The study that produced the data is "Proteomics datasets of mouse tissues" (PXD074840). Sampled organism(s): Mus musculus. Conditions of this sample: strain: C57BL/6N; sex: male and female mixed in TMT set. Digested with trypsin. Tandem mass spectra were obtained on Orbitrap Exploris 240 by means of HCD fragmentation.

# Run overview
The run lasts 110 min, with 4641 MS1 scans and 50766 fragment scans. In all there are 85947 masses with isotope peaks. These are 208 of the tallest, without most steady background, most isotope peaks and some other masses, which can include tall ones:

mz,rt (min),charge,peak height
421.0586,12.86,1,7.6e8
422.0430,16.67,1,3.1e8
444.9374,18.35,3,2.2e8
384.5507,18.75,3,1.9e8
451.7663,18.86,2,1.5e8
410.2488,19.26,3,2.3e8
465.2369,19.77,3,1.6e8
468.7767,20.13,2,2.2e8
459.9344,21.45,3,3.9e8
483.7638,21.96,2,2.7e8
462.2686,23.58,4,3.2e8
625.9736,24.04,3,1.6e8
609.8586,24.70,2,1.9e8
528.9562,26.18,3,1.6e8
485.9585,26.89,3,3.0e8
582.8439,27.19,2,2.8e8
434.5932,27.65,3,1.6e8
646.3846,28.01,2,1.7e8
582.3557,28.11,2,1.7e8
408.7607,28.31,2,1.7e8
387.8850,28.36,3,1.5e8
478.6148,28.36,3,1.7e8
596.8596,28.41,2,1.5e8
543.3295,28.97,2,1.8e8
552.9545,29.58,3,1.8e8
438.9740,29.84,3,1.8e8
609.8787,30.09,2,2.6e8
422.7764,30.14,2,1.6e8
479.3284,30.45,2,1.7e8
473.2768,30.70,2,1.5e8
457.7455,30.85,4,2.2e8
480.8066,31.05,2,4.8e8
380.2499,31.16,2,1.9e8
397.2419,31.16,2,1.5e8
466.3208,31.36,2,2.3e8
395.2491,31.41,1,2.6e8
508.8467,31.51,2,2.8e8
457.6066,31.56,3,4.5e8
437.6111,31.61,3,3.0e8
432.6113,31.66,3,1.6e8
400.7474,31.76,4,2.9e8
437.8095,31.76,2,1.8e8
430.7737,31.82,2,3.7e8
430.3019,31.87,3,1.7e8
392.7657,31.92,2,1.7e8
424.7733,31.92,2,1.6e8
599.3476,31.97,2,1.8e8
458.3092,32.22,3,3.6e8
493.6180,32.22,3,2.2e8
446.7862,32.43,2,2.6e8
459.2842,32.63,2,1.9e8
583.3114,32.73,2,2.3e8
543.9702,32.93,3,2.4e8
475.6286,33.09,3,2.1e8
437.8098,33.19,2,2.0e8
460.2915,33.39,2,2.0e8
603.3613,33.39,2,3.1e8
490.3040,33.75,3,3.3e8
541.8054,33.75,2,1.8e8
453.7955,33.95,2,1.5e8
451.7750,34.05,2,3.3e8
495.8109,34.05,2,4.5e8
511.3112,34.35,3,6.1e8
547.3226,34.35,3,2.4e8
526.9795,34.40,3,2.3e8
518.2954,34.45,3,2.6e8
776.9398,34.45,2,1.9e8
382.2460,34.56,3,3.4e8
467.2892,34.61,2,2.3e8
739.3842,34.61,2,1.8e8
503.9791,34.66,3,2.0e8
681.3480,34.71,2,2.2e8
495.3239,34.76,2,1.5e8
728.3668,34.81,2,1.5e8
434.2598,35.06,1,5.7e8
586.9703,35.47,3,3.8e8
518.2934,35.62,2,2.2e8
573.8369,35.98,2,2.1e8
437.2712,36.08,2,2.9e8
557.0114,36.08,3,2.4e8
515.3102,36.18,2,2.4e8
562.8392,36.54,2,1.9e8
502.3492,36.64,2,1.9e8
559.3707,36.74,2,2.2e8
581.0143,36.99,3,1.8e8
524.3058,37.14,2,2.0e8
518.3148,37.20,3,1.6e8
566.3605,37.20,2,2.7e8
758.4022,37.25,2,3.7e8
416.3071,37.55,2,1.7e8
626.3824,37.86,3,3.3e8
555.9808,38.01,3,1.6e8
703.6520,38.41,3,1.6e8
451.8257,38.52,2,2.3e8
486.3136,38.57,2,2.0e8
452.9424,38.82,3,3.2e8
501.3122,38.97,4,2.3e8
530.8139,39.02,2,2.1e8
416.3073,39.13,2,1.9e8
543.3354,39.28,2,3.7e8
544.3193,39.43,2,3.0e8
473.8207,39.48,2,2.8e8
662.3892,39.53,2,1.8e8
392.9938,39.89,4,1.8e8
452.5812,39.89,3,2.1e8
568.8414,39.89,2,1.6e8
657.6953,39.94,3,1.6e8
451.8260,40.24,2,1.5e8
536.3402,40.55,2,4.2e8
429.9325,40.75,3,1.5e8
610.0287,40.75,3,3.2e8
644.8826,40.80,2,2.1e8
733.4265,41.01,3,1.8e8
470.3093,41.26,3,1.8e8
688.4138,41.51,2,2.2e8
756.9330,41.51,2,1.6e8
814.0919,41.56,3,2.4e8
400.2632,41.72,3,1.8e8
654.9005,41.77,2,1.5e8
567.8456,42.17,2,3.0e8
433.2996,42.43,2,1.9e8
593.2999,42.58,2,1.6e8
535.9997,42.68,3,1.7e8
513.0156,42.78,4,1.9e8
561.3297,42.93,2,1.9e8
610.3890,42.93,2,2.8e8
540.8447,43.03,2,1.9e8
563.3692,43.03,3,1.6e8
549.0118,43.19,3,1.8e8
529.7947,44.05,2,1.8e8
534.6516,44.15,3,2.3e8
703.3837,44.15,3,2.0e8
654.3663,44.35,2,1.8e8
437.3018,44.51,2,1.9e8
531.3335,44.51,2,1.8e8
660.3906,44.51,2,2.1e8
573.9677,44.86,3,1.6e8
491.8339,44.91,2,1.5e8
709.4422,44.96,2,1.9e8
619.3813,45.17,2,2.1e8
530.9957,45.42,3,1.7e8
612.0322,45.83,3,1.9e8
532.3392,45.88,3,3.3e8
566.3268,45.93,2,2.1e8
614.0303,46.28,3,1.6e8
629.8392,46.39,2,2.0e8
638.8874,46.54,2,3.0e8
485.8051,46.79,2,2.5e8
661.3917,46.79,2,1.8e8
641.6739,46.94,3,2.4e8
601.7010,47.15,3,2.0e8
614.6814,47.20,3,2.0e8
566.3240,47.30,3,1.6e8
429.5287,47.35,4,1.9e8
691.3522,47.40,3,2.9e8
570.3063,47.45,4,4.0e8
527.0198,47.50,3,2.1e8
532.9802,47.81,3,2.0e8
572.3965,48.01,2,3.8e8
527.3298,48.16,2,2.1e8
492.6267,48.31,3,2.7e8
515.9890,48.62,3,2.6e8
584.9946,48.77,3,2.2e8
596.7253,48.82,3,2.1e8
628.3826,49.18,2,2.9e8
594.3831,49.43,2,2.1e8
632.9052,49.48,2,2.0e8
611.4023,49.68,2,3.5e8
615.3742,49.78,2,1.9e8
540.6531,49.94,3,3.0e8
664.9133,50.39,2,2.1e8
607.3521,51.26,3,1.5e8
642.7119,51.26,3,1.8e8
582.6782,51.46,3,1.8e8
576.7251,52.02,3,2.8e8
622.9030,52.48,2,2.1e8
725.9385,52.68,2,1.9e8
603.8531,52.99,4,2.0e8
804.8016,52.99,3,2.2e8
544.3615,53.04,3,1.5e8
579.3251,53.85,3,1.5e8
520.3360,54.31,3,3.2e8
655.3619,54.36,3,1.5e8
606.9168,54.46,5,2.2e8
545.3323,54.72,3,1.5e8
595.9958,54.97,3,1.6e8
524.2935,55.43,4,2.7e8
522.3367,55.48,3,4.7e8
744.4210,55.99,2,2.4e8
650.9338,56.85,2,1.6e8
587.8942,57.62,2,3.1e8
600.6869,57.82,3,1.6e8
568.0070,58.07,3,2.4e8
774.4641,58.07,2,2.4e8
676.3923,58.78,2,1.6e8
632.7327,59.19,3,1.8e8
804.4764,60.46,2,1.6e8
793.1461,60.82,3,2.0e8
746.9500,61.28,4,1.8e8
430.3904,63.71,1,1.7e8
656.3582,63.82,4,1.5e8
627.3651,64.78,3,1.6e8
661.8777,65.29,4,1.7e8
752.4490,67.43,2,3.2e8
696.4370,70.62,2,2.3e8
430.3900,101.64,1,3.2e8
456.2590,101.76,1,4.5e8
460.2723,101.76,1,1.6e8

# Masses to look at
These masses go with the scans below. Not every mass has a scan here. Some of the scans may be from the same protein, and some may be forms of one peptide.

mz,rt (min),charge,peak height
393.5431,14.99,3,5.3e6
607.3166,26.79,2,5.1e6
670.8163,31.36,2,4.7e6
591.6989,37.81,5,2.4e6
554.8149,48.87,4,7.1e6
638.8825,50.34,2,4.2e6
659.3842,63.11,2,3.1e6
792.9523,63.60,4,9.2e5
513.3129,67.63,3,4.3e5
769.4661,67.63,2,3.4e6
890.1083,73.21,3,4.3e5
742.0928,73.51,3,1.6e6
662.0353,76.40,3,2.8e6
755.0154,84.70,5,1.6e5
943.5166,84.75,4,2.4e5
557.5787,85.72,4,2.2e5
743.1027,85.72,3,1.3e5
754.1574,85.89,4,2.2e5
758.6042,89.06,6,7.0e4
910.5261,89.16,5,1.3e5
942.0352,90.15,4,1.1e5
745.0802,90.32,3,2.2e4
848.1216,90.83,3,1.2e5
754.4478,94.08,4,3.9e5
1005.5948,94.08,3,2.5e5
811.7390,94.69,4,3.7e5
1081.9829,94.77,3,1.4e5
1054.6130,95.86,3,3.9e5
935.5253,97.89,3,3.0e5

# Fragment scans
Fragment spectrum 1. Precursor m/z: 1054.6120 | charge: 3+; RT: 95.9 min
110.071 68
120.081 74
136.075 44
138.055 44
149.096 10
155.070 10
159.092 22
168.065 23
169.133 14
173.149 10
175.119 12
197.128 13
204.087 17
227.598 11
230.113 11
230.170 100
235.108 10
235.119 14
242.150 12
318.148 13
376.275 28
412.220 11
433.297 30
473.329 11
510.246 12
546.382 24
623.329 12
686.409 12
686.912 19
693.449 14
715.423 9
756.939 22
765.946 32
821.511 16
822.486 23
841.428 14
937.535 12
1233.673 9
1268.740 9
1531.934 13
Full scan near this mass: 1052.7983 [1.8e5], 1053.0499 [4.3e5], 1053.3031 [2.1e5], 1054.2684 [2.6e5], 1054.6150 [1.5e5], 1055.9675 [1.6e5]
Candidate: [TMT6plex]-K[TMT6plex]LISELDDGTLMVLVNYIYFK[TMT6plex]
Certainty: strong, 90%
Also possible: none
From: Serine (or cysteine) peptidase inhibitor, clade A, member 3K (Serpina3k, A0A0R4J0I1)
Marked peaks: 376.275 [y1], 686.409 [y3], 686.912 [b8++], 715.423 [b9++], 765.946 [b10++], 822.486 [b11++], 937.535 [b13++], 756.939 [b10-H2O++], 120.081 [imm(F)], 136.075 [imm(Y)], 230.170 [tag ion]

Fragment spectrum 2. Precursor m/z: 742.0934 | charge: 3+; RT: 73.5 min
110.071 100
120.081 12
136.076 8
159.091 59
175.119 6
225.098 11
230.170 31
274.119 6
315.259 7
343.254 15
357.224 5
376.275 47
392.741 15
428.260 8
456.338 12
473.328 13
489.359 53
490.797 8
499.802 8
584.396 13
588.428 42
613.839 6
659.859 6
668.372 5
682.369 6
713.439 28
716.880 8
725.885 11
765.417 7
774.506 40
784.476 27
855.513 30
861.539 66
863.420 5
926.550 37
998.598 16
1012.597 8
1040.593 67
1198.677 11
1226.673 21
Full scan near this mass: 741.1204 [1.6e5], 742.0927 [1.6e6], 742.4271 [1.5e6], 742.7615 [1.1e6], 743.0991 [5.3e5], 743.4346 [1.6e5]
Candidate: [TMT6plex]-LLQEAAANWHSWVIK[TMT6plex]
Certainty: very strong, 99%
Also possible: none
From: V-type proton ATPase 116 kDa subunit a 4 (Atp6v0a4, Q920R6)
Marked peaks: 376.275 [y1], 489.359 [y2], 588.428 [y3], 774.506 [y4], 861.539 [y5], 998.598 [y6], 499.802 [y6++], 343.254 [b1], 456.338 [b2], 584.396 [b3], 713.439 [b4], 784.476 [b5], 855.513 [b6], 926.550 [b7], 1040.593 [b8], 1226.673 [b9], 682.369 [b10++], 725.885 [b11++], 490.797 [y6-H2O++], 716.880 [b11-H2O++], 315.259 [a1], 1012.597 [a8], 1198.677 [a9], 225.098 [int(HS)], 274.119 [int(SW)], 110.071 [imm(H)], 159.091 [imm(W)], 230.170 [tag ion]

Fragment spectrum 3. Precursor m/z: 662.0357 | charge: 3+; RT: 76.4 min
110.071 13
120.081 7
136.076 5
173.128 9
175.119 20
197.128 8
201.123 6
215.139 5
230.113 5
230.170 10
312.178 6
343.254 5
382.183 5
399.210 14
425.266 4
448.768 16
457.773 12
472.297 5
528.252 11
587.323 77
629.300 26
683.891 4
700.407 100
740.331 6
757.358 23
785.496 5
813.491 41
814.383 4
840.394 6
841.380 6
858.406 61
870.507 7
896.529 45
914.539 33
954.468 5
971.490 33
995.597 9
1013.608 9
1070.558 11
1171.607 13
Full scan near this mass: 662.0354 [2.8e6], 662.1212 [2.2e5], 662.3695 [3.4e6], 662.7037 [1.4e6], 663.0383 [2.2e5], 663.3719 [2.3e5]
Candidate: [TMT6plex]-LEDLITVITQTESHR
Certainty: very strong, 99%
Also possible: none
From: V-type proton ATPase 116 kDa subunit a 4 (Atp6v0a4, Q920R6)
Marked peaks: 175.119 [y1], 312.178 [y2], 399.210 [y3], 528.252 [y4], 629.300 [y5], 757.358 [y6], 858.406 [y7], 971.490 [y8], 1070.558 [y9], 1171.607 [y10], 343.254 [b1], 472.297 [b2], 587.323 [b3], 700.407 [b4], 813.491 [b5], 914.539 [b6], 1013.608 [b7], 382.183 [y3-NH3], 740.331 [y6-NH3], 840.394 [y7-H2O], 841.380 [y7-NH3], 954.468 [y8-NH3], 896.529 [b6-H2O], 995.597 [b7-H2O], 785.496 [a5], 173.128 [int(TV-CO)], 197.128 [int(IT-H2O)], 201.123 [int(TV)], 215.139 [int(IT)], 230.113 [int(TQ)], 110.071 [imm(H)], 230.170 [tag ion]

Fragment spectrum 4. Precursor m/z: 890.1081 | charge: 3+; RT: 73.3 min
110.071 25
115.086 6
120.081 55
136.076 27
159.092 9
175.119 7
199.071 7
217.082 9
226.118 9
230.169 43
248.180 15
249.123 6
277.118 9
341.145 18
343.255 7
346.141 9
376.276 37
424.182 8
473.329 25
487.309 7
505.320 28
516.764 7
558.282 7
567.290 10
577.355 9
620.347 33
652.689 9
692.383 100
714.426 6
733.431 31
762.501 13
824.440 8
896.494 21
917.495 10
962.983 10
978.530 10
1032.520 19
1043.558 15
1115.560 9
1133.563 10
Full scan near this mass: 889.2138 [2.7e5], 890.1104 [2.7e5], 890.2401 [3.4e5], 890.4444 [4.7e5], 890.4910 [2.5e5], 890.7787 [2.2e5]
Candidate: [TMT6plex]-ISFDPQDTFESEFYLDEK[TMT6plex]
Certainty: very strong, 99%
Also possible: none
From: Serine (or cysteine) peptidase inhibitor, clade A, member 3K (Serpina3k, A0A0R4J0I1) (or a close relative)
Marked peaks: 376.276 [y1], 505.320 [y2], 620.347 [y3], 733.431 [y4], 896.494 [y5], 1043.558 [y6], 343.255 [b1], 577.355 [b3], 692.383 [b4], 917.495 [b6], 1032.520 [b7], 1133.563 [b8], 487.309 [y2-H2O], 1115.560 [b8-H2O], 199.071 [int(DT-H2O)], 217.082 [int(DT)], 226.118 [int(PQ)], 249.123 [int(TF)], 277.118 [int(FE)], 341.145 [int(DPQ)], 120.081 [imm(F)], 136.076 [imm(Y)], 230.169 [tag ion]

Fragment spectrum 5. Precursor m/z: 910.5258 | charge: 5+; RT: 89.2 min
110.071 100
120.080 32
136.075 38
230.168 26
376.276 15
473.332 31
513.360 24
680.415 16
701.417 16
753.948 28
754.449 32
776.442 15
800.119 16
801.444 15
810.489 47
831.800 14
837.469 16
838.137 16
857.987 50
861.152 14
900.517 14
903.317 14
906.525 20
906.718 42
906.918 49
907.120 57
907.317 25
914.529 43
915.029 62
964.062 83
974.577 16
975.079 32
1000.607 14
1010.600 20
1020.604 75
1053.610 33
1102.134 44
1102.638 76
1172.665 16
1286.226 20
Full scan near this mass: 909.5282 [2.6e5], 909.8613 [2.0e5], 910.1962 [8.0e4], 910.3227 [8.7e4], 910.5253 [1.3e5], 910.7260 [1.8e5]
Candidate: [TMT6plex]-AVLPAVC[Carbamidomethyl]FNRPFLIVIYHTSAQSILFMAK[TMT6plex]VNNPK[TMT6plex] as its M+2 isotope
Certainty: strong, 90%
Also possible: none
From: Serine (or cysteine) peptidase inhibitor, clade A, member 3K (Serpina3k, A0A0R4J0I1)
Marked peaks: 376.276 [y1], 473.332 [y2], 701.417 [y4], 680.415 [y8++], 753.948 [y9++], 810.489 [y10++], 974.577 [y13++], 1053.610 [y15++], 1172.665 [y17++], 513.360 [b3], 801.444 [b12++], 857.987 [b13++], 914.529 [b14++], 964.062 [b15++], 1020.604 [b16++], 1102.134 [b17++], 906.525 [prec-H2O^5], 906.718 [prec-NH3^5], 110.071 [imm(H)], 120.080 [imm(F)], 136.075 [imm(Y)], 230.168 [tag ion], 754.449 [y9++ 13C], 906.918 [prec-NH3^5 13C], 907.120 [prec-NH3^5 13C2], 907.317 [prec-NH3^5 13C3], 915.029 [b14++ 13C], 975.079 [y13++ 13C], 1102.638 [b17++ 13C]

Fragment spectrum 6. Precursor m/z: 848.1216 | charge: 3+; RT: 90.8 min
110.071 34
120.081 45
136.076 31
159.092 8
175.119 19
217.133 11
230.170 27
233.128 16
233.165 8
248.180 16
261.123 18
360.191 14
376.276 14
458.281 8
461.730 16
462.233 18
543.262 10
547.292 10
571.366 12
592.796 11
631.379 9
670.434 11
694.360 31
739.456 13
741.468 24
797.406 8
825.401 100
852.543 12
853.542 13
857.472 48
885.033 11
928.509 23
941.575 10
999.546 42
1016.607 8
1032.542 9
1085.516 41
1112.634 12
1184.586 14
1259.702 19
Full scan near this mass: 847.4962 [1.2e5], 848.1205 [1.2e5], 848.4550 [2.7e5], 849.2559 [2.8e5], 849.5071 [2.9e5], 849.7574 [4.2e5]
Candidate: [TMT6plex]-TSEFMPYVVFIAAPELETLR
Certainty: very strong, 99%
Also possible: none
From: Protein PALS2 (Pals2, Q9JLB0)
Marked peaks: 175.119 [y1], 631.379 [y5], 857.472 [y7], 928.509 [y8], 999.546 [y9], 1112.634 [y10], 1259.702 [y11], 547.292 [b3], 694.360 [b4], 825.401 [b5], 1085.516 [b7], 1184.586 [b8], 797.406 [a5], 233.128 [int(PY-CO)], 261.123 [int(PY)], 360.191 [int(PYV)], 120.081 [imm(F)], 136.076 [imm(Y)], 230.170 [tag ion]

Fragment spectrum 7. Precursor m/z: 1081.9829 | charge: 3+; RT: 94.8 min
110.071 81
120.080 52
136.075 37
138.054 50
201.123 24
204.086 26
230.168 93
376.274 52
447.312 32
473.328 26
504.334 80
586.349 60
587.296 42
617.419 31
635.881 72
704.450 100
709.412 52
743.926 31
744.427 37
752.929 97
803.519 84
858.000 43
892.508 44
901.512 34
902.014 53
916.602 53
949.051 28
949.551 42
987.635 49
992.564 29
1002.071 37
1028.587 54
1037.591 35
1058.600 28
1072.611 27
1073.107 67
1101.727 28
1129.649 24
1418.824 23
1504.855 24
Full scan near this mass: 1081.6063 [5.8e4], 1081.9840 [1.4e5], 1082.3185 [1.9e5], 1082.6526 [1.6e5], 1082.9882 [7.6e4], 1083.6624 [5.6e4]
Candidate: [TMT6plex]-NQDK[TMT6plex]NIVFSPLSISAALALVSLGAK[TMT6plex]
Certainty: very strong, 99%
Also possible: none
From: Serine (or cysteine) peptidase inhibitor, clade A, member 3K (Serpina3k, A0A0R4J0I1)
Marked peaks: 376.274 [y1], 447.312 [y2], 504.334 [y3], 617.419 [y4], 704.450 [y5], 803.519 [y6], 916.602 [y7], 987.635 [y8], 587.296 [b3], 1058.600 [b5], 586.349 [b6++], 635.881 [b7++], 709.412 [b8++], 1504.855 [b9], 752.929 [b9++], 858.000 [b11++], 901.512 [b12++], 1072.611 [b16++], 743.926 [b9-H2O++], 744.427 [b9-NH3++], 892.508 [b12-H2O++], 949.051 [b13-H2O++], 949.551 [b13-NH3++], 992.564 [b14-H2O++], 1028.587 [b15-NH3++], 201.123 [int(LS)], 120.080 [imm(F)], 230.168 [tag ion], 902.014 [b12++ 13C], 1073.107 [b16++ 13C]

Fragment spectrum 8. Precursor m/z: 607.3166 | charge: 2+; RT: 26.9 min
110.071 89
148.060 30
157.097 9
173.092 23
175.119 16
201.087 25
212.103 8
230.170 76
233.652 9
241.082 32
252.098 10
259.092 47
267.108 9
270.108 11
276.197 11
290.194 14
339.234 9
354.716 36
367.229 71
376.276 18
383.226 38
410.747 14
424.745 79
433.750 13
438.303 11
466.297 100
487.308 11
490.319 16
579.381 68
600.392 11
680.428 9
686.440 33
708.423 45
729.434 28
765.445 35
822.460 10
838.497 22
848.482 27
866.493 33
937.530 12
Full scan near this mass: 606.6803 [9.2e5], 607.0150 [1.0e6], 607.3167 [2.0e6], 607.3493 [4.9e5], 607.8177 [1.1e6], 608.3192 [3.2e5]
Candidate: [TMT6plex]-HVLEGTAEE
Certainty: very strong, 99%
Also possible: none
From: V-type proton ATPase 116 kDa subunit a 4 (Atp6v0a4, Q920R6)
Marked peaks: 148.060 [y1], 367.229 [b1], 466.297 [b2], 579.381 [b3], 708.423 [b4], 354.716 [b4++], 765.445 [b5], 383.226 [b5++], 866.493 [b6], 433.750 [b6++], 937.530 [b7], 259.092 [y2-H2O], 848.482 [b6-H2O], 424.745 [b6-H2O++], 339.234 [a1], 438.303 [a2], 680.428 [a4], 838.497 [a6], 173.092 [int(TA)], 201.087 [int(AE)], 110.071 [imm(H)], 230.170 [tag ion]

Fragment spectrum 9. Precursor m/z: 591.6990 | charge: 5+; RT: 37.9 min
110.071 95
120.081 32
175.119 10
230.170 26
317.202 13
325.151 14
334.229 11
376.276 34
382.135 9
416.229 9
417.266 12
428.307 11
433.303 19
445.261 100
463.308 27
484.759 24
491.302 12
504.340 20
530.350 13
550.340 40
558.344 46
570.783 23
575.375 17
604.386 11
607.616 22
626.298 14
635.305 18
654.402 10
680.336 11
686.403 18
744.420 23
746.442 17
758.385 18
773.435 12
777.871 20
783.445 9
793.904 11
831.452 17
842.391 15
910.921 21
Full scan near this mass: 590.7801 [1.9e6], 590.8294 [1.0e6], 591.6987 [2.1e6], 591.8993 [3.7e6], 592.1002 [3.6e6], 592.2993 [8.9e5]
Candidate: [TMT6plex]-SQLQSFTIHEDAVEGDHSGHSSK[TMT6plex]
Certainty: very strong, 99%
Also possible: none
From: V-type proton ATPase 116 kDa subunit a 4 (Atp6v0a4, Q920R6)
Marked peaks: 376.276 [y1], 463.308 [y2], 550.340 [y3], 744.420 [y5], 831.452 [y6], 416.229 [y6++], 484.759 [y7++], 570.783 [y9++], 635.305 [y10++], 777.871 [y13++], 842.391 [y14++], 910.921 [y15++], 607.616 [y15+++], 317.202 [b1], 445.261 [b2], 558.344 [b3], 686.403 [b4], 773.435 [b5], 758.385 [b11++], 793.904 [b12++], 626.298 [y10-H2O++], 417.266 [a2], 530.350 [a3], 382.135 [int(HED)], 110.071 [imm(H)], 120.081 [imm(F)], 230.170 [tag ion]

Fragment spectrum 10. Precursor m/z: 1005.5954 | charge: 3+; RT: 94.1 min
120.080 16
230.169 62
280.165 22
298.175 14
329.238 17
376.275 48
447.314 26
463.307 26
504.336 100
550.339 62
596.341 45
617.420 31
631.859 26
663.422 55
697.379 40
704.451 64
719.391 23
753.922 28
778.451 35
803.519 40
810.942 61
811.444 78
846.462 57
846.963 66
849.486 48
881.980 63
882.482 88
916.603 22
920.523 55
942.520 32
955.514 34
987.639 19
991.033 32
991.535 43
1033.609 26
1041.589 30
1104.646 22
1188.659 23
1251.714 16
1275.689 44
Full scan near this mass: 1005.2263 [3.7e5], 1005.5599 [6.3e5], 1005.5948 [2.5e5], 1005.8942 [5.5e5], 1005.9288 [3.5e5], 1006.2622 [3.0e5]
Against scan 7, the neutral mass is about 229.16 Da lighter. Recurring here: scan 7's y1, y2, y3, y4, y5, y6, y7 and y8. Shifted by that mass: scan 7's b9 to 1275.689.
Candidate: NQDK[TMT6plex]NIVFSPLSISAALALVSLGAK[TMT6plex]
Certainty: very strong, 99%
Also possible: none
From: Serine (or cysteine) peptidase inhibitor, clade A, member 3K (Serpina3k, A0A0R4J0I1)
Marked peaks: 376.275 [y1], 447.314 [y2], 504.336 [y3], 617.420 [y4], 704.451 [y5], 803.519 [y6], 916.603 [y7], 987.639 [y8], 942.520 [b6], 1041.589 [b7], 1188.659 [b8], 1275.689 [b9], 697.379 [b4-H2O], 280.165 [int(SPL-H2O)], 298.175 [int(SPL)], 120.080 [imm(F)], 230.169 [tag ion]

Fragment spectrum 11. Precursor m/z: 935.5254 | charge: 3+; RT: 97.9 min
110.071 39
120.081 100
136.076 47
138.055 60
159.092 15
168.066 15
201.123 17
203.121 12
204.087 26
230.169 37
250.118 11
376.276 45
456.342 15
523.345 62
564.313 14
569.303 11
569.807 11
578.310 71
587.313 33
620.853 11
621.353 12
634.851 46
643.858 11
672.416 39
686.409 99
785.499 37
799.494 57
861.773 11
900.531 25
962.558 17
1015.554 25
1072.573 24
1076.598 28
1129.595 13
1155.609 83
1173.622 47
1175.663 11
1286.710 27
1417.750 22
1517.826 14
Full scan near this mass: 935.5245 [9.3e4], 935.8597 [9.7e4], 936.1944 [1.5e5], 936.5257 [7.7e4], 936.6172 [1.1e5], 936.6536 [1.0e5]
Candidate: [TMT6plex]-LISELDDGTLMVLVNYIYFK[TMT6plex]
Certainty: very strong, 99%
Also possible: none
From: Serine (or cysteine) peptidase inhibitor, clade A, member 3K (Serpina3k, A0A0R4J0I1)
Marked peaks: 376.276 [y1], 523.345 [y2], 686.409 [y3], 799.494 [y4], 962.558 [y5], 1076.598 [y6], 1175.663 [y7], 456.342 [b2], 672.416 [b4], 785.499 [b5], 900.531 [b6], 1015.554 [b7], 1072.573 [b8], 1173.622 [b9], 1286.710 [b10], 1417.750 [b11], 1155.609 [b9-H2O], 201.123 [int(IS)], 120.081 [imm(F)], 136.076 [imm(Y)], 230.169 [tag ion]

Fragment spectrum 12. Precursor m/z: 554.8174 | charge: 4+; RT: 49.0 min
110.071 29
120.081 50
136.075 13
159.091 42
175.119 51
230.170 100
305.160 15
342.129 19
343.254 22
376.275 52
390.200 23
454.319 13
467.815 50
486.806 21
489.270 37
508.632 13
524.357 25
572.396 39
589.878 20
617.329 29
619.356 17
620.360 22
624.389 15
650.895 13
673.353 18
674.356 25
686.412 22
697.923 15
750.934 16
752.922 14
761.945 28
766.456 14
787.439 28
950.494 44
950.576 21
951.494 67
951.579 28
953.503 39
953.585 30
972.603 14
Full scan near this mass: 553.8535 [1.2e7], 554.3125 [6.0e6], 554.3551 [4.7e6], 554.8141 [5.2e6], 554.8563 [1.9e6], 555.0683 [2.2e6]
Candidate: [TMT6plex]-MQQVEASLQPETLRK[TMT6plex]
Certainty: very strong, 99%
Also possible: none
From: Serine (or cysteine) peptidase inhibitor, clade A, member 3K (Serpina3k, A0A0R4J0I1) (or a close relative)
Marked peaks: 376.275 [y1], 972.603 [y6], 486.806 [y6++], 650.895 [y9++], 686.412 [y10++], 750.934 [y11++], 619.356 [y14+++], 489.270 [b2], 617.329 [b3], 230.170 [tag ion]

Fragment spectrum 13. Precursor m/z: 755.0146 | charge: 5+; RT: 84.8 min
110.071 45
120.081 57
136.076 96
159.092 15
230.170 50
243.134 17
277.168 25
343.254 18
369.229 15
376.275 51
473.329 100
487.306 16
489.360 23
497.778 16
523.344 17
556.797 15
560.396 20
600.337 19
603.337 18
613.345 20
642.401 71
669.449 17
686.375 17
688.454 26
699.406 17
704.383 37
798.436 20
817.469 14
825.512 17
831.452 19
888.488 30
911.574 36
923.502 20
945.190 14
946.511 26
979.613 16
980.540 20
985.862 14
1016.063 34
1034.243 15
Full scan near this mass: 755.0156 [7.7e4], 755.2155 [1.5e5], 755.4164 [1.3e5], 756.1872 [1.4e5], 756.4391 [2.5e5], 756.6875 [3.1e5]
Candidate: [TMT6plex]-EMITLETTLEK[TMT6plex]LEGELQEANQSHQALK[TMT6plex]
Certainty: strong, 90%
Also possible: none
From: V-type proton ATPase 116 kDa subunit a 4 (Atp6v0a4, Q920R6)
Marked peaks: 376.275 [y1], 489.360 [y2], 560.396 [y3], 688.454 [y4], 825.512 [y5], 613.345 [y9++], 798.436 [y12++], 603.337 [b3], 704.383 [b4], 817.469 [b5], 946.511 [b6], 686.375 [b4-H2O], 110.071 [imm(H)], 230.170 [tag ion]

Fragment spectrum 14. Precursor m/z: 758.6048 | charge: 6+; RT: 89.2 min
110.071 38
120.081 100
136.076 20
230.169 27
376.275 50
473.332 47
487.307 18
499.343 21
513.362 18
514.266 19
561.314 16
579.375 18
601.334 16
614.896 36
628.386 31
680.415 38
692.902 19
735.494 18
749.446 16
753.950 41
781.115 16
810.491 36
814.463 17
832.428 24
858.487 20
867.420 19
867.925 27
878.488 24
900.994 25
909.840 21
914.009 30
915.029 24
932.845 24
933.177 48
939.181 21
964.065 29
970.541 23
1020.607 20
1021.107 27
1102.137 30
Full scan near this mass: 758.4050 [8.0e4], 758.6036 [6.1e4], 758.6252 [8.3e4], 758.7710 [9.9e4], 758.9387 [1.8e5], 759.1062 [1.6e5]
Candidate: [TMT6plex]-AVLPAVC[Carbamidomethyl]FNRPFLIVIYHTSAQSILFMAK[TMT6plex]VNNPK[TMT6plex]
Certainty: strong, 90%
Also possible: none
From: Serine (or cysteine) peptidase inhibitor, clade A, member 3K (Serpina3k, A0A0R4J0I1)
Marked peaks: 376.275 [y1], 473.332 [y2], 579.375 [y6++], 614.896 [y7++], 680.415 [y8++], 753.950 [y9++], 810.491 [y10++], 513.362 [b3], 964.065 [b15++], 1020.607 [b16++], 1102.137 [b17++], 814.463 [b19+++], 909.840 [b22+++], 110.071 [imm(H)], 120.081 [imm(F)], 136.076 [imm(Y)], 230.169 [tag ion], 1021.107 [b16++ 13C]

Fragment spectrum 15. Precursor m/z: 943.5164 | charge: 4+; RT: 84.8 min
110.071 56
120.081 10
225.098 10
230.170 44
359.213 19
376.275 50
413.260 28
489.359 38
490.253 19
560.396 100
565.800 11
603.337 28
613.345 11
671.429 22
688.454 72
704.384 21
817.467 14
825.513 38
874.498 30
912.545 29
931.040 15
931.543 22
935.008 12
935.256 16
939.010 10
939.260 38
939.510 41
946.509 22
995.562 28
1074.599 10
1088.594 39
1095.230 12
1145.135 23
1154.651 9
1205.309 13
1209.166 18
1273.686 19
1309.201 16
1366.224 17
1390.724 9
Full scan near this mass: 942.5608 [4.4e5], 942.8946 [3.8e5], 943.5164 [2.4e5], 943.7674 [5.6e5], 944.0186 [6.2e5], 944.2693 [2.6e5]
Same neutral mass as scan 13, at another charge and at about the same time. The peaks in common include scan 13's b5, b6, y1, y2, y3, y4, y5 and y9++.
Candidate: [TMT6plex]-EMITLETTLEK[TMT6plex]LEGELQEANQSHQALK[TMT6plex]
Certainty: very strong, 99%
Also possible: none
From: V-type proton ATPase 116 kDa subunit a 4 (Atp6v0a4, Q920R6)
Marked peaks: 376.275 [y1], 489.359 [y2], 560.396 [y3], 688.454 [y4], 825.513 [y5], 413.260 [y5++], 912.545 [y6], 1154.651 [y8], 613.345 [y9++], 359.213 [b1], 490.253 [b2], 603.337 [b3], 704.384 [b4], 817.467 [b5], 946.509 [b6], 1390.724 [b10], 874.498 [b11++], 931.040 [b12++], 995.562 [b13++], 1088.594 [b15++], 1145.135 [b16++], 1209.166 [b17++], 1273.686 [b18++], 1309.201 [b19++], 1366.224 [b20++], 671.429 [y4-NH3], 939.010 [prec-H2O++++], 939.260 [prec-NH3++++], 225.098 [int(SH)], 110.071 [imm(H)], 230.170 [tag ion], 931.543 [b12++ 13C], 939.510 [prec-NH3++++ 13C]

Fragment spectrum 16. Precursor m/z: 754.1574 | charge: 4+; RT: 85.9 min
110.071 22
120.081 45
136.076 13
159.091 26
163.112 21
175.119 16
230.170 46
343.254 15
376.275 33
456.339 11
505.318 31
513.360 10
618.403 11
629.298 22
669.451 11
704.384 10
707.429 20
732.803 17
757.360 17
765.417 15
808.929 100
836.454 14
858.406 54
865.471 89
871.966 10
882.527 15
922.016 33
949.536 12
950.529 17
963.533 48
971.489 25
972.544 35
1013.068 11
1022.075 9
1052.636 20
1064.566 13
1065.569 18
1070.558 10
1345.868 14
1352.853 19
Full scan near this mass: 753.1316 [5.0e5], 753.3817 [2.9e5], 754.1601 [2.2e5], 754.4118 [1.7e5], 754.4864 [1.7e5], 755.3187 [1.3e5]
Relative to scan 3, this peptide measures about 1029.52 Da heavier. Shared peaks include that scan's y1, y5, y6, y7, y8 and y9.
Candidate: [TMT6plex]-EMLTSVNVRLEDLITVITQTESHR
Certainty: strong, 90%
Also possible: none
From: V-type proton ATPase 116 kDa subunit a 4 (Atp6v0a4, Q920R6)
Marked peaks: 175.119 [y1], 629.298 [y5], 757.360 [y6], 858.406 [y7], 971.489 [y8], 1070.558 [y9], 704.384 [b4], 808.929 [b12++], 865.471 [b13++], 922.016 [b14++], 972.544 [b15++], 1022.075 [b16++], 963.533 [b15-H2O++], 1013.068 [b16-H2O++], 110.071 [imm(H)], 230.170 [tag ion]
Probable co-eluting peptide: [TMT6plex]-LC[Carbamidomethyl]YVALDFEQEMATAASSSSLEK[TMT6plex] (4+, m/z 752.88): 376.275 [y1], 505.318 [y2], 618.403 [y3], 765.417 [b4], 836.454 [b5], 949.536 [b6], 1064.566 [b7]

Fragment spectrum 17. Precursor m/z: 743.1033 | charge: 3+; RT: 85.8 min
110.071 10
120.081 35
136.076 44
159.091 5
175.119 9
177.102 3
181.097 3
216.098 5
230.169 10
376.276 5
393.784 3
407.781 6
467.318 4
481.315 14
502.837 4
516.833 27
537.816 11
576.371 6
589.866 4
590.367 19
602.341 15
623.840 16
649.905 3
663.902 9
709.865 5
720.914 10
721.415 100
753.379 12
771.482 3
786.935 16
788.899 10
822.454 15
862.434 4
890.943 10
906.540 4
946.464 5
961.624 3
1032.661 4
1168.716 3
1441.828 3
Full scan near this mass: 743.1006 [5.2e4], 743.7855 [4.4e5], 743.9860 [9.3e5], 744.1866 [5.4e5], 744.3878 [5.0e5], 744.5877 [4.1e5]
Candidate: [TMT6plex]-K[TMT6plex]NIFIIFYQGEQLR
Certainty: strong, 90%
Also possible: none
From: V-type proton ATPase 116 kDa subunit a 4 (Atp6v0a4, Q920R6)
Marked peaks: 175.119 [y1], 407.781 [b3++], 961.624 [b4], 481.315 [b4++], 120.081 [imm(F)], 136.076 [imm(Y)], 230.169 [tag ion]

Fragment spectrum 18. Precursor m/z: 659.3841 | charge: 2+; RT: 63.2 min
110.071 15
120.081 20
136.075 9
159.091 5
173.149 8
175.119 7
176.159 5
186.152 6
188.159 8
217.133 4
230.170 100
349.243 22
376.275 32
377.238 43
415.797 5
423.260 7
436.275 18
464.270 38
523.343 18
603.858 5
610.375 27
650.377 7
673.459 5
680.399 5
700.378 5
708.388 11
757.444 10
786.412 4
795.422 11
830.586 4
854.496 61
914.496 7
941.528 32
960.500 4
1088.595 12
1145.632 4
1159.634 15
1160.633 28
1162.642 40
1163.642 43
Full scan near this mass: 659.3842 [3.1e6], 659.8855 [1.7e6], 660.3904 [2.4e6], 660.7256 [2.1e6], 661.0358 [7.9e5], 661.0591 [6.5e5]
Candidate: [TMT6plex]-FSPFSFK[TMT6plex]
Certainty: very strong, 99%
Also possible: none
From: V-type proton ATPase 116 kDa subunit a 4 (Atp6v0a4, Q920R6)
Marked peaks: 376.275 [y1], 523.343 [y2], 610.375 [y3], 757.444 [y4], 854.496 [y5], 941.528 [y6], 377.238 [b1], 464.270 [b2], 708.388 [b4], 795.422 [b5], 349.243 [a1], 436.275 [a2], 680.399 [a4], 650.377 [prec-H2O++], 120.081 [imm(F)], 230.170 [tag ion]

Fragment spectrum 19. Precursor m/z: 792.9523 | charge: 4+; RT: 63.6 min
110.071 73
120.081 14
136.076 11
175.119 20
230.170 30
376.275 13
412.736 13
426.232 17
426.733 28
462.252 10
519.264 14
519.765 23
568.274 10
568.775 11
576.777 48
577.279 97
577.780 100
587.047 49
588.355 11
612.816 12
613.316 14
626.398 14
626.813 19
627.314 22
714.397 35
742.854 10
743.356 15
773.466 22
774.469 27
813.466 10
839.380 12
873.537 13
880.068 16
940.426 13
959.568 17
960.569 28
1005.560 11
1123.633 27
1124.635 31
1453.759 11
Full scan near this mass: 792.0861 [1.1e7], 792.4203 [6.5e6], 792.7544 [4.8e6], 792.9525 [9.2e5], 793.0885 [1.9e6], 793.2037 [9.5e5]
Candidate: [TMT6plex]-FSEMDTLLEDPVTK[TMT6plex]EEIK[TMT6plex]K[TMT6plex]
Certainty: weak, 60%
Also possible: something else (weak, 40%)
From: V-type proton ATPase 116 kDa subunit a 4 (Atp6v0a4, Q920R6), if the peptide is right
Marked peaks: 376.275 [y1], 880.068 [y9++], 587.047 [y9+++], 839.380 [b5], 940.426 [b6], 120.081 [imm(F)], 230.170 [tag ion]
Probable co-eluting peptide: [TMT6plex]-NVVGDHADDVYSVFGAPILR (3+, m/z 791.75): 175.119 [y1], 626.398 [y6], 714.397 [b5], 773.466 [y7], 959.568 [y9]

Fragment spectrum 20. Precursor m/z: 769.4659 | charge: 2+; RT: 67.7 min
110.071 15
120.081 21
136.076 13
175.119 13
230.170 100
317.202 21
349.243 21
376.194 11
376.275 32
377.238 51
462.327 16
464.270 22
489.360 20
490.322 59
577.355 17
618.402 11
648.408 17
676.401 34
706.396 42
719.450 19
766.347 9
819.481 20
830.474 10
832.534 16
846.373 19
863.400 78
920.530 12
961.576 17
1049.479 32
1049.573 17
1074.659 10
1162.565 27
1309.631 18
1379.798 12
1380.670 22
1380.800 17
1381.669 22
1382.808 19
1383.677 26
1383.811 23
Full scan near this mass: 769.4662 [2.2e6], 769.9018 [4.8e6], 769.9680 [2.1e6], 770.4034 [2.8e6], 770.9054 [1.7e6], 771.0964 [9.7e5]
Candidate: [TMT6plex]-SFLELTELK[TMT6plex]
Certainty: very strong, 99%
Also possible: none
From: V-type proton ATPase 116 kDa subunit a 4 (Atp6v0a4, Q920R6)
Marked peaks: 376.275 [y1], 489.360 [y2], 618.402 [y3], 719.450 [y4], 832.534 [y5], 961.576 [y6], 1074.659 [y7], 317.202 [b1], 464.270 [b2], 577.355 [b3], 706.396 [b4], 819.481 [b5], 920.530 [b6], 1049.573 [b7], 120.081 [imm(F)], 230.170 [tag ion]
Probable co-eluting peptide: [TMT6plex]-FLWPGFGENSR (2+, m/z 769.90): 175.119 [y1], 376.194 [y3], 490.322 [b2], 676.401 [b3], 766.347 [y7], 830.474 [b5], 863.400 [y8], 1049.479 [y9], 1162.565 [y10]

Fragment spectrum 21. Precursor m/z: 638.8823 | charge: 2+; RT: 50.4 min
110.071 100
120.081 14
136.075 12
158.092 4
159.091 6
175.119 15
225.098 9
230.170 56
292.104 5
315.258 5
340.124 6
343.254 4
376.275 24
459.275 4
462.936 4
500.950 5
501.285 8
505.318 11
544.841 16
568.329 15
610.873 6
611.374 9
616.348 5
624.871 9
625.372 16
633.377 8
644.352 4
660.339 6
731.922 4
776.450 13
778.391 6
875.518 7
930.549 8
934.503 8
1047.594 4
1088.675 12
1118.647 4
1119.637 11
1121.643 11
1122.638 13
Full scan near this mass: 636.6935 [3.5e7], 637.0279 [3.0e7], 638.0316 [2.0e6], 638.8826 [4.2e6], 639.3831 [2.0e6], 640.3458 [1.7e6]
Candidate: [TMT6plex]-LGFTAGVINR
Certainty: strong, 90%
Also possible: none
From: V-type proton ATPase 116 kDa subunit a 4 (Atp6v0a4, Q920R6)
Marked peaks: 175.119 [y1], 934.503 [y9], 343.254 [b1], 776.450 [b6], 875.518 [b7], 158.092 [y1-NH3], 315.258 [a1], 120.081 [imm(F)], 230.170 [tag ion]

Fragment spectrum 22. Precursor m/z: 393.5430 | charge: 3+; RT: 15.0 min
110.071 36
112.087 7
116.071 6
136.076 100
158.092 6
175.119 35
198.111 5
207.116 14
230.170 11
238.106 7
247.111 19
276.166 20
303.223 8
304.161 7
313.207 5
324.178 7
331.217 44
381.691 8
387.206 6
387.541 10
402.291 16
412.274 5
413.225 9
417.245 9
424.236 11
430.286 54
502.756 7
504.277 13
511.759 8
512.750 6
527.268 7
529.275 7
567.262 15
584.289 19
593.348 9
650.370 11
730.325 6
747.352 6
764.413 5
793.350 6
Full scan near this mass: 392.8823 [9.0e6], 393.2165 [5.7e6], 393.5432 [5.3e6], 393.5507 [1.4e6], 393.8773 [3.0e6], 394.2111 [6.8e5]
Candidate: [TMT6plex]-RC[Carbamidomethyl]ESLER
Certainty: very strong, 99%
Also possible: none
From: V-type proton ATPase 116 kDa subunit a 4 (Atp6v0a4, Q920R6)
Marked peaks: 175.119 [y1], 304.161 [y2], 417.245 [y3], 504.277 [y4], 793.350 [y6], 381.691 [b4++], 502.756 [b6++], 158.092 [y1-NH3], 529.275 [b2-NH3], 387.541 [prec-H2O+++], 112.087 [imm(R-NH3)], 230.170 [tag ion]
Probable co-eluting peptide: [TMT6plex]-TVYGNHTR (3+, m/z 392.88): 276.166 [y2], 413.225 [y3], 430.286 [b2], 527.268 [y4], 584.289 [y5], 593.348 [b3], 650.370 [b4], 747.352 [y6], 764.413 [b5]

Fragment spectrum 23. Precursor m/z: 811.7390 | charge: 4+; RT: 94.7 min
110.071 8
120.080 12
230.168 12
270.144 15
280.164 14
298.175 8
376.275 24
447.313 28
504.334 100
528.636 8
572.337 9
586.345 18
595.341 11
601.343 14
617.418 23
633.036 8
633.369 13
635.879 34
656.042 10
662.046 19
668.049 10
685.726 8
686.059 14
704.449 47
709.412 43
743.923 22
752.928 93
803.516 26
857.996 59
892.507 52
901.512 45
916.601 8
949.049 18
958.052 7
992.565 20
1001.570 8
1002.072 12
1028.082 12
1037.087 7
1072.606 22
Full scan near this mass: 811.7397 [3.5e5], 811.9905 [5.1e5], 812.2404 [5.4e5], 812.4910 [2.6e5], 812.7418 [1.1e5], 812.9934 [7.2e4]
Same neutral mass as scan 7, at another charge and at about the same time. Recurring here: scan 7's b16++, y1, y2, y3, y4, y5, y6 and y7.
Candidate: [TMT6plex]-NQDK[TMT6plex]NIVFSPLSISAALALVSLGAK[TMT6plex]
Certainty: very strong, 99%
Also possible: none
From: Serine (or cysteine) peptidase inhibitor, clade A, member 3K (Serpina3k, A0A0R4J0I1)
Marked peaks: 376.275 [y1], 447.313 [y2], 504.334 [y3], 617.418 [y4], 704.449 [y5], 803.516 [y6], 916.601 [y7], 586.345 [b6++], 635.879 [b7++], 709.412 [b8++], 752.928 [b9++], 857.996 [b11++], 901.512 [b12++], 958.052 [b13++], 1001.570 [b14++], 1037.087 [b15++], 1072.606 [b16++], 743.923 [b9-H2O++], 892.507 [b12-H2O++], 949.049 [b13-H2O++], 992.565 [b14-H2O++], 1028.082 [b15-H2O++], 280.164 [int(SPL-H2O)], 298.175 [int(SPL)], 120.080 [imm(F)], 230.168 [tag ion], 1002.072 [b14++ 13C]

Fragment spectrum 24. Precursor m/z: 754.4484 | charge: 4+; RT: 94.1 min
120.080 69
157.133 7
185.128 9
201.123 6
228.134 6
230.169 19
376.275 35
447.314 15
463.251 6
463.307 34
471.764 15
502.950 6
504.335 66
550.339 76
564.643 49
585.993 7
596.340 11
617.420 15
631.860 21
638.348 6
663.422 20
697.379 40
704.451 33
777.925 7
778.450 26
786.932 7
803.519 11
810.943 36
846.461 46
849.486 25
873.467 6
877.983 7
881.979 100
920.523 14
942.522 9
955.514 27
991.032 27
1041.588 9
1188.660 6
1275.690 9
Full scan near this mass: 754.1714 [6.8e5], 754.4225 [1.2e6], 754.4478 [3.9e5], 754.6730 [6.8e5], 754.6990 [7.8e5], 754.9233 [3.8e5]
The same neutral mass as scan 10, at another charge and at about the same time. Shared peaks include that scan's b8, b9, y1, y2, y3, y4, y5 and y6.
Candidate: NQDK[TMT6plex]NIVFSPLSISAALALVSLGAK[TMT6plex]
Certainty: strong, 90%
Also possible: none
From: Serine (or cysteine) peptidase inhibitor, clade A, member 3K (Serpina3k, A0A0R4J0I1)
Marked peaks: 376.275 [y1], 447.314 [y2], 504.335 [y3], 617.420 [y4], 704.451 [y5], 803.519 [y6], 942.522 [b6], 471.764 [b6++], 1041.588 [b7], 1188.660 [b8], 1275.690 [b9], 638.348 [b9++], 786.932 [b12++], 697.379 [b4-H2O], 463.251 [b6-NH3++], 777.925 [b12-H2O++], 877.983 [b14-H2O++], 120.080 [imm(F)], 230.169 [tag ion]

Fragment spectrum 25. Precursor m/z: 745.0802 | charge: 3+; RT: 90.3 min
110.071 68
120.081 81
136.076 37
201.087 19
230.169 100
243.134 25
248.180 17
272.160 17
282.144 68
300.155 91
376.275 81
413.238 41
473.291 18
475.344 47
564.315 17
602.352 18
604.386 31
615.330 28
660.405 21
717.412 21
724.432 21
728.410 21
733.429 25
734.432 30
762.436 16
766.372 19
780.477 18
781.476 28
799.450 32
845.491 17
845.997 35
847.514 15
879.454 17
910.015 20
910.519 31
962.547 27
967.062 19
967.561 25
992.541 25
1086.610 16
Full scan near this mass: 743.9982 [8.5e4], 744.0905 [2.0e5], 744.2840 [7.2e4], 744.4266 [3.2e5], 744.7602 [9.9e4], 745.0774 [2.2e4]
Candidate: [TMT6plex]-ANEALAIDTLLISDELFR
Certainty: strong, 90%
Also possible: none
From: Protein pelota homolog (Pelo, Q80X73)
Marked peaks: 564.315 [y4], 766.372 [y6], 879.454 [y7], 992.541 [y8], 615.330 [b4], 728.410 [b5], 799.450 [b6], 120.081 [imm(F)], 230.169 [tag ion]

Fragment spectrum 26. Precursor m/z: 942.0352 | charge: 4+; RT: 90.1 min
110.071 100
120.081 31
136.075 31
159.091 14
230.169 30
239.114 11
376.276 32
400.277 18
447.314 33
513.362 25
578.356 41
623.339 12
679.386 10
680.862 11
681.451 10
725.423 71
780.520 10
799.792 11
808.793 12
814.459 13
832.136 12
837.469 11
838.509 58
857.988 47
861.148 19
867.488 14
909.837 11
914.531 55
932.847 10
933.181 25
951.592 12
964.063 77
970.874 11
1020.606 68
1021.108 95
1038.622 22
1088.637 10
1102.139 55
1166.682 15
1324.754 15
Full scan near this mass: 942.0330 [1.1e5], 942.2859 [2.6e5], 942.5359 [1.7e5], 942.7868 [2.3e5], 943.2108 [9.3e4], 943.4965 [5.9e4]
Compared with scan 14, the neutral mass is about 781.47 Da lighter. Recurring here: that scan's b3, b15++, b16++, b17++, b19+++, b22+++ and y1.
Candidate: [TMT6plex]-AVLPAVC[Carbamidomethyl]FNRPFLIVIYHTSAQSILFMAK[TMT6plex]
Certainty: very strong, 99%
Also possible: none
From: Serine (or cysteine) peptidase inhibitor, clade A, member 3K (Serpina3k, A0A0R4J0I1)
Marked peaks: 376.276 [y1], 447.314 [y2], 578.356 [y3], 725.423 [y4], 838.509 [y5], 951.592 [y6], 1038.622 [y7], 1166.682 [y8], 1324.754 [y10], 400.277 [b2], 513.362 [b3], 681.451 [b5], 780.520 [b6], 679.386 [b10++], 857.988 [b13++], 914.531 [b14++], 964.063 [b15++], 1020.606 [b16++], 1102.139 [b17++], 814.459 [b19+++], 909.837 [b22+++], 239.114 [int(HT)], 110.071 [imm(H)], 120.081 [imm(F)], 136.075 [imm(Y)], 230.169 [tag ion], 1021.108 [b16++ 13C]

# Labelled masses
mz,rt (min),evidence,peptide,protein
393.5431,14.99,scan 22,[TMT6plex]-RC[Carbamidomethyl]ESLER,Atp6v0a4
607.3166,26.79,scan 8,[TMT6plex]-HVLEGTAEE,Atp6v0a4
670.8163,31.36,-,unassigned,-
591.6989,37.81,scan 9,[TMT6plex]-SQLQSFTIHEDAVEGDHSGHSSK[TMT6plex],Atp6v0a4
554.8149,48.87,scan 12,[TMT6plex]-MQQVEASLQPETLRK[TMT6plex],Serpina3k (or a close relative)
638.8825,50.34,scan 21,[TMT6plex]-LGFTAGVINR,Atp6v0a4
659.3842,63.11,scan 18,[TMT6plex]-FSPFSFK[TMT6plex],Atp6v0a4
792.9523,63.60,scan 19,[TMT6plex]-FSEMDTLLEDPVTK[TMT6plex]EEIK[TMT6plex]K[TMT6plex] (uncertain),"Atp6v0a4, if the peptide is right"
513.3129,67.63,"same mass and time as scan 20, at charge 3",[TMT6plex]-SFLELTELK[TMT6plex],Atp6v0a4
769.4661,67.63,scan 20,[TMT6plex]-SFLELTELK[TMT6plex],Atp6v0a4
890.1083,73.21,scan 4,[TMT6plex]-ISFDPQDTFESEFYLDEK[TMT6plex],Serpina3k (or a close relative)
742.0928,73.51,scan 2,[TMT6plex]-LLQEAAANWHSWVIK[TMT6plex],Atp6v0a4
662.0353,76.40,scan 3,[TMT6plex]-LEDLITVITQTESHR,Atp6v0a4
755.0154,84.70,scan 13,[TMT6plex]-EMITLETTLEK[TMT6plex]LEGELQEANQSHQALK[TMT6plex],Atp6v0a4
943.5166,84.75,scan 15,[TMT6plex]-EMITLETTLEK[TMT6plex]LEGELQEANQSHQALK[TMT6plex],Atp6v0a4
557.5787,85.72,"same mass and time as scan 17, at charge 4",[TMT6plex]-K[TMT6plex]NIFIIFYQGEQLR,Atp6v0a4
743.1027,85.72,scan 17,[TMT6plex]-K[TMT6plex]NIFIIFYQGEQLR,Atp6v0a4
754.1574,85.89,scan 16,[TMT6plex]-EMLTSVNVRLEDLITVITQTESHR,Atp6v0a4
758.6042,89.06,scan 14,[TMT6plex]-AVLPAVC[Carbamidomethyl]FNRPFLIVIYHTSAQSILFMAK[TMT6plex]VNNPK[TMT6plex],Serpina3k
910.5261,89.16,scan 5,[TMT6plex]-AVLPAVC[Carbamidomethyl]FNRPFLIVIYHTSAQSILFMAK[TMT6plex]VNNPK[TMT6plex] as its M+2 isotope,Serpina3k
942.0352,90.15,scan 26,[TMT6plex]-AVLPAVC[Carbamidomethyl]FNRPFLIVIYHTSAQSILFMAK[TMT6plex],Serpina3k
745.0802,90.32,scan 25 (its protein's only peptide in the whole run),[TMT6plex]-ANEALAIDTLLISDELFR,Pelo (rests on one peptide)
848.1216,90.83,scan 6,[TMT6plex]-TSEFMPYVVFIAAPELETLR,Pals2
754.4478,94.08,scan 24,NQDK[TMT6plex]NIVFSPLSISAALALVSLGAK[TMT6plex],Serpina3k
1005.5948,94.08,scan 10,NQDK[TMT6plex]NIVFSPLSISAALALVSLGAK[TMT6plex],Serpina3k
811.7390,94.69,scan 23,[TMT6plex]-NQDK[TMT6plex]NIVFSPLSISAALALVSLGAK[TMT6plex],Serpina3k
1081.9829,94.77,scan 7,[TMT6plex]-NQDK[TMT6plex]NIVFSPLSISAALALVSLGAK[TMT6plex],Serpina3k
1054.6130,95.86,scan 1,[TMT6plex]-K[TMT6plex]LISELDDGTLMVLVNYIYFK[TMT6plex],Serpina3k
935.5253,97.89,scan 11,[TMT6plex]-LISELDDGTLMVLVNYIYFK[TMT6plex],Serpina3k

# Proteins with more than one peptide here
- Scans 1, 4, 5, 7, 10, 11, 12, 14, 23, 24 and 26: 7 peptides of Serine (or cysteine) peptidase inhibitor, clade A, member 3K (Serpina3k, A0A0R4J0I1). These scans cover residues 67-91, 193-213, 218-235, 283-297 and 385-418 of its 418 residues. 2 of the peptides could also come from a close relative.
- Scans 2, 3, 8, 9, 13, 15, 16, 17, 18, 20, 21 and 22: 11 peptides of V-type proton ATPase 116 kDa subunit a 4 (Atp6v0a4, Q920R6). These scans cover residues 57-63, 92-118, 120-128, 170-179, 219-232, 258-281, 284-298, 669-691 and 818-833 of its 833 residues. Scan 19 may belong here too.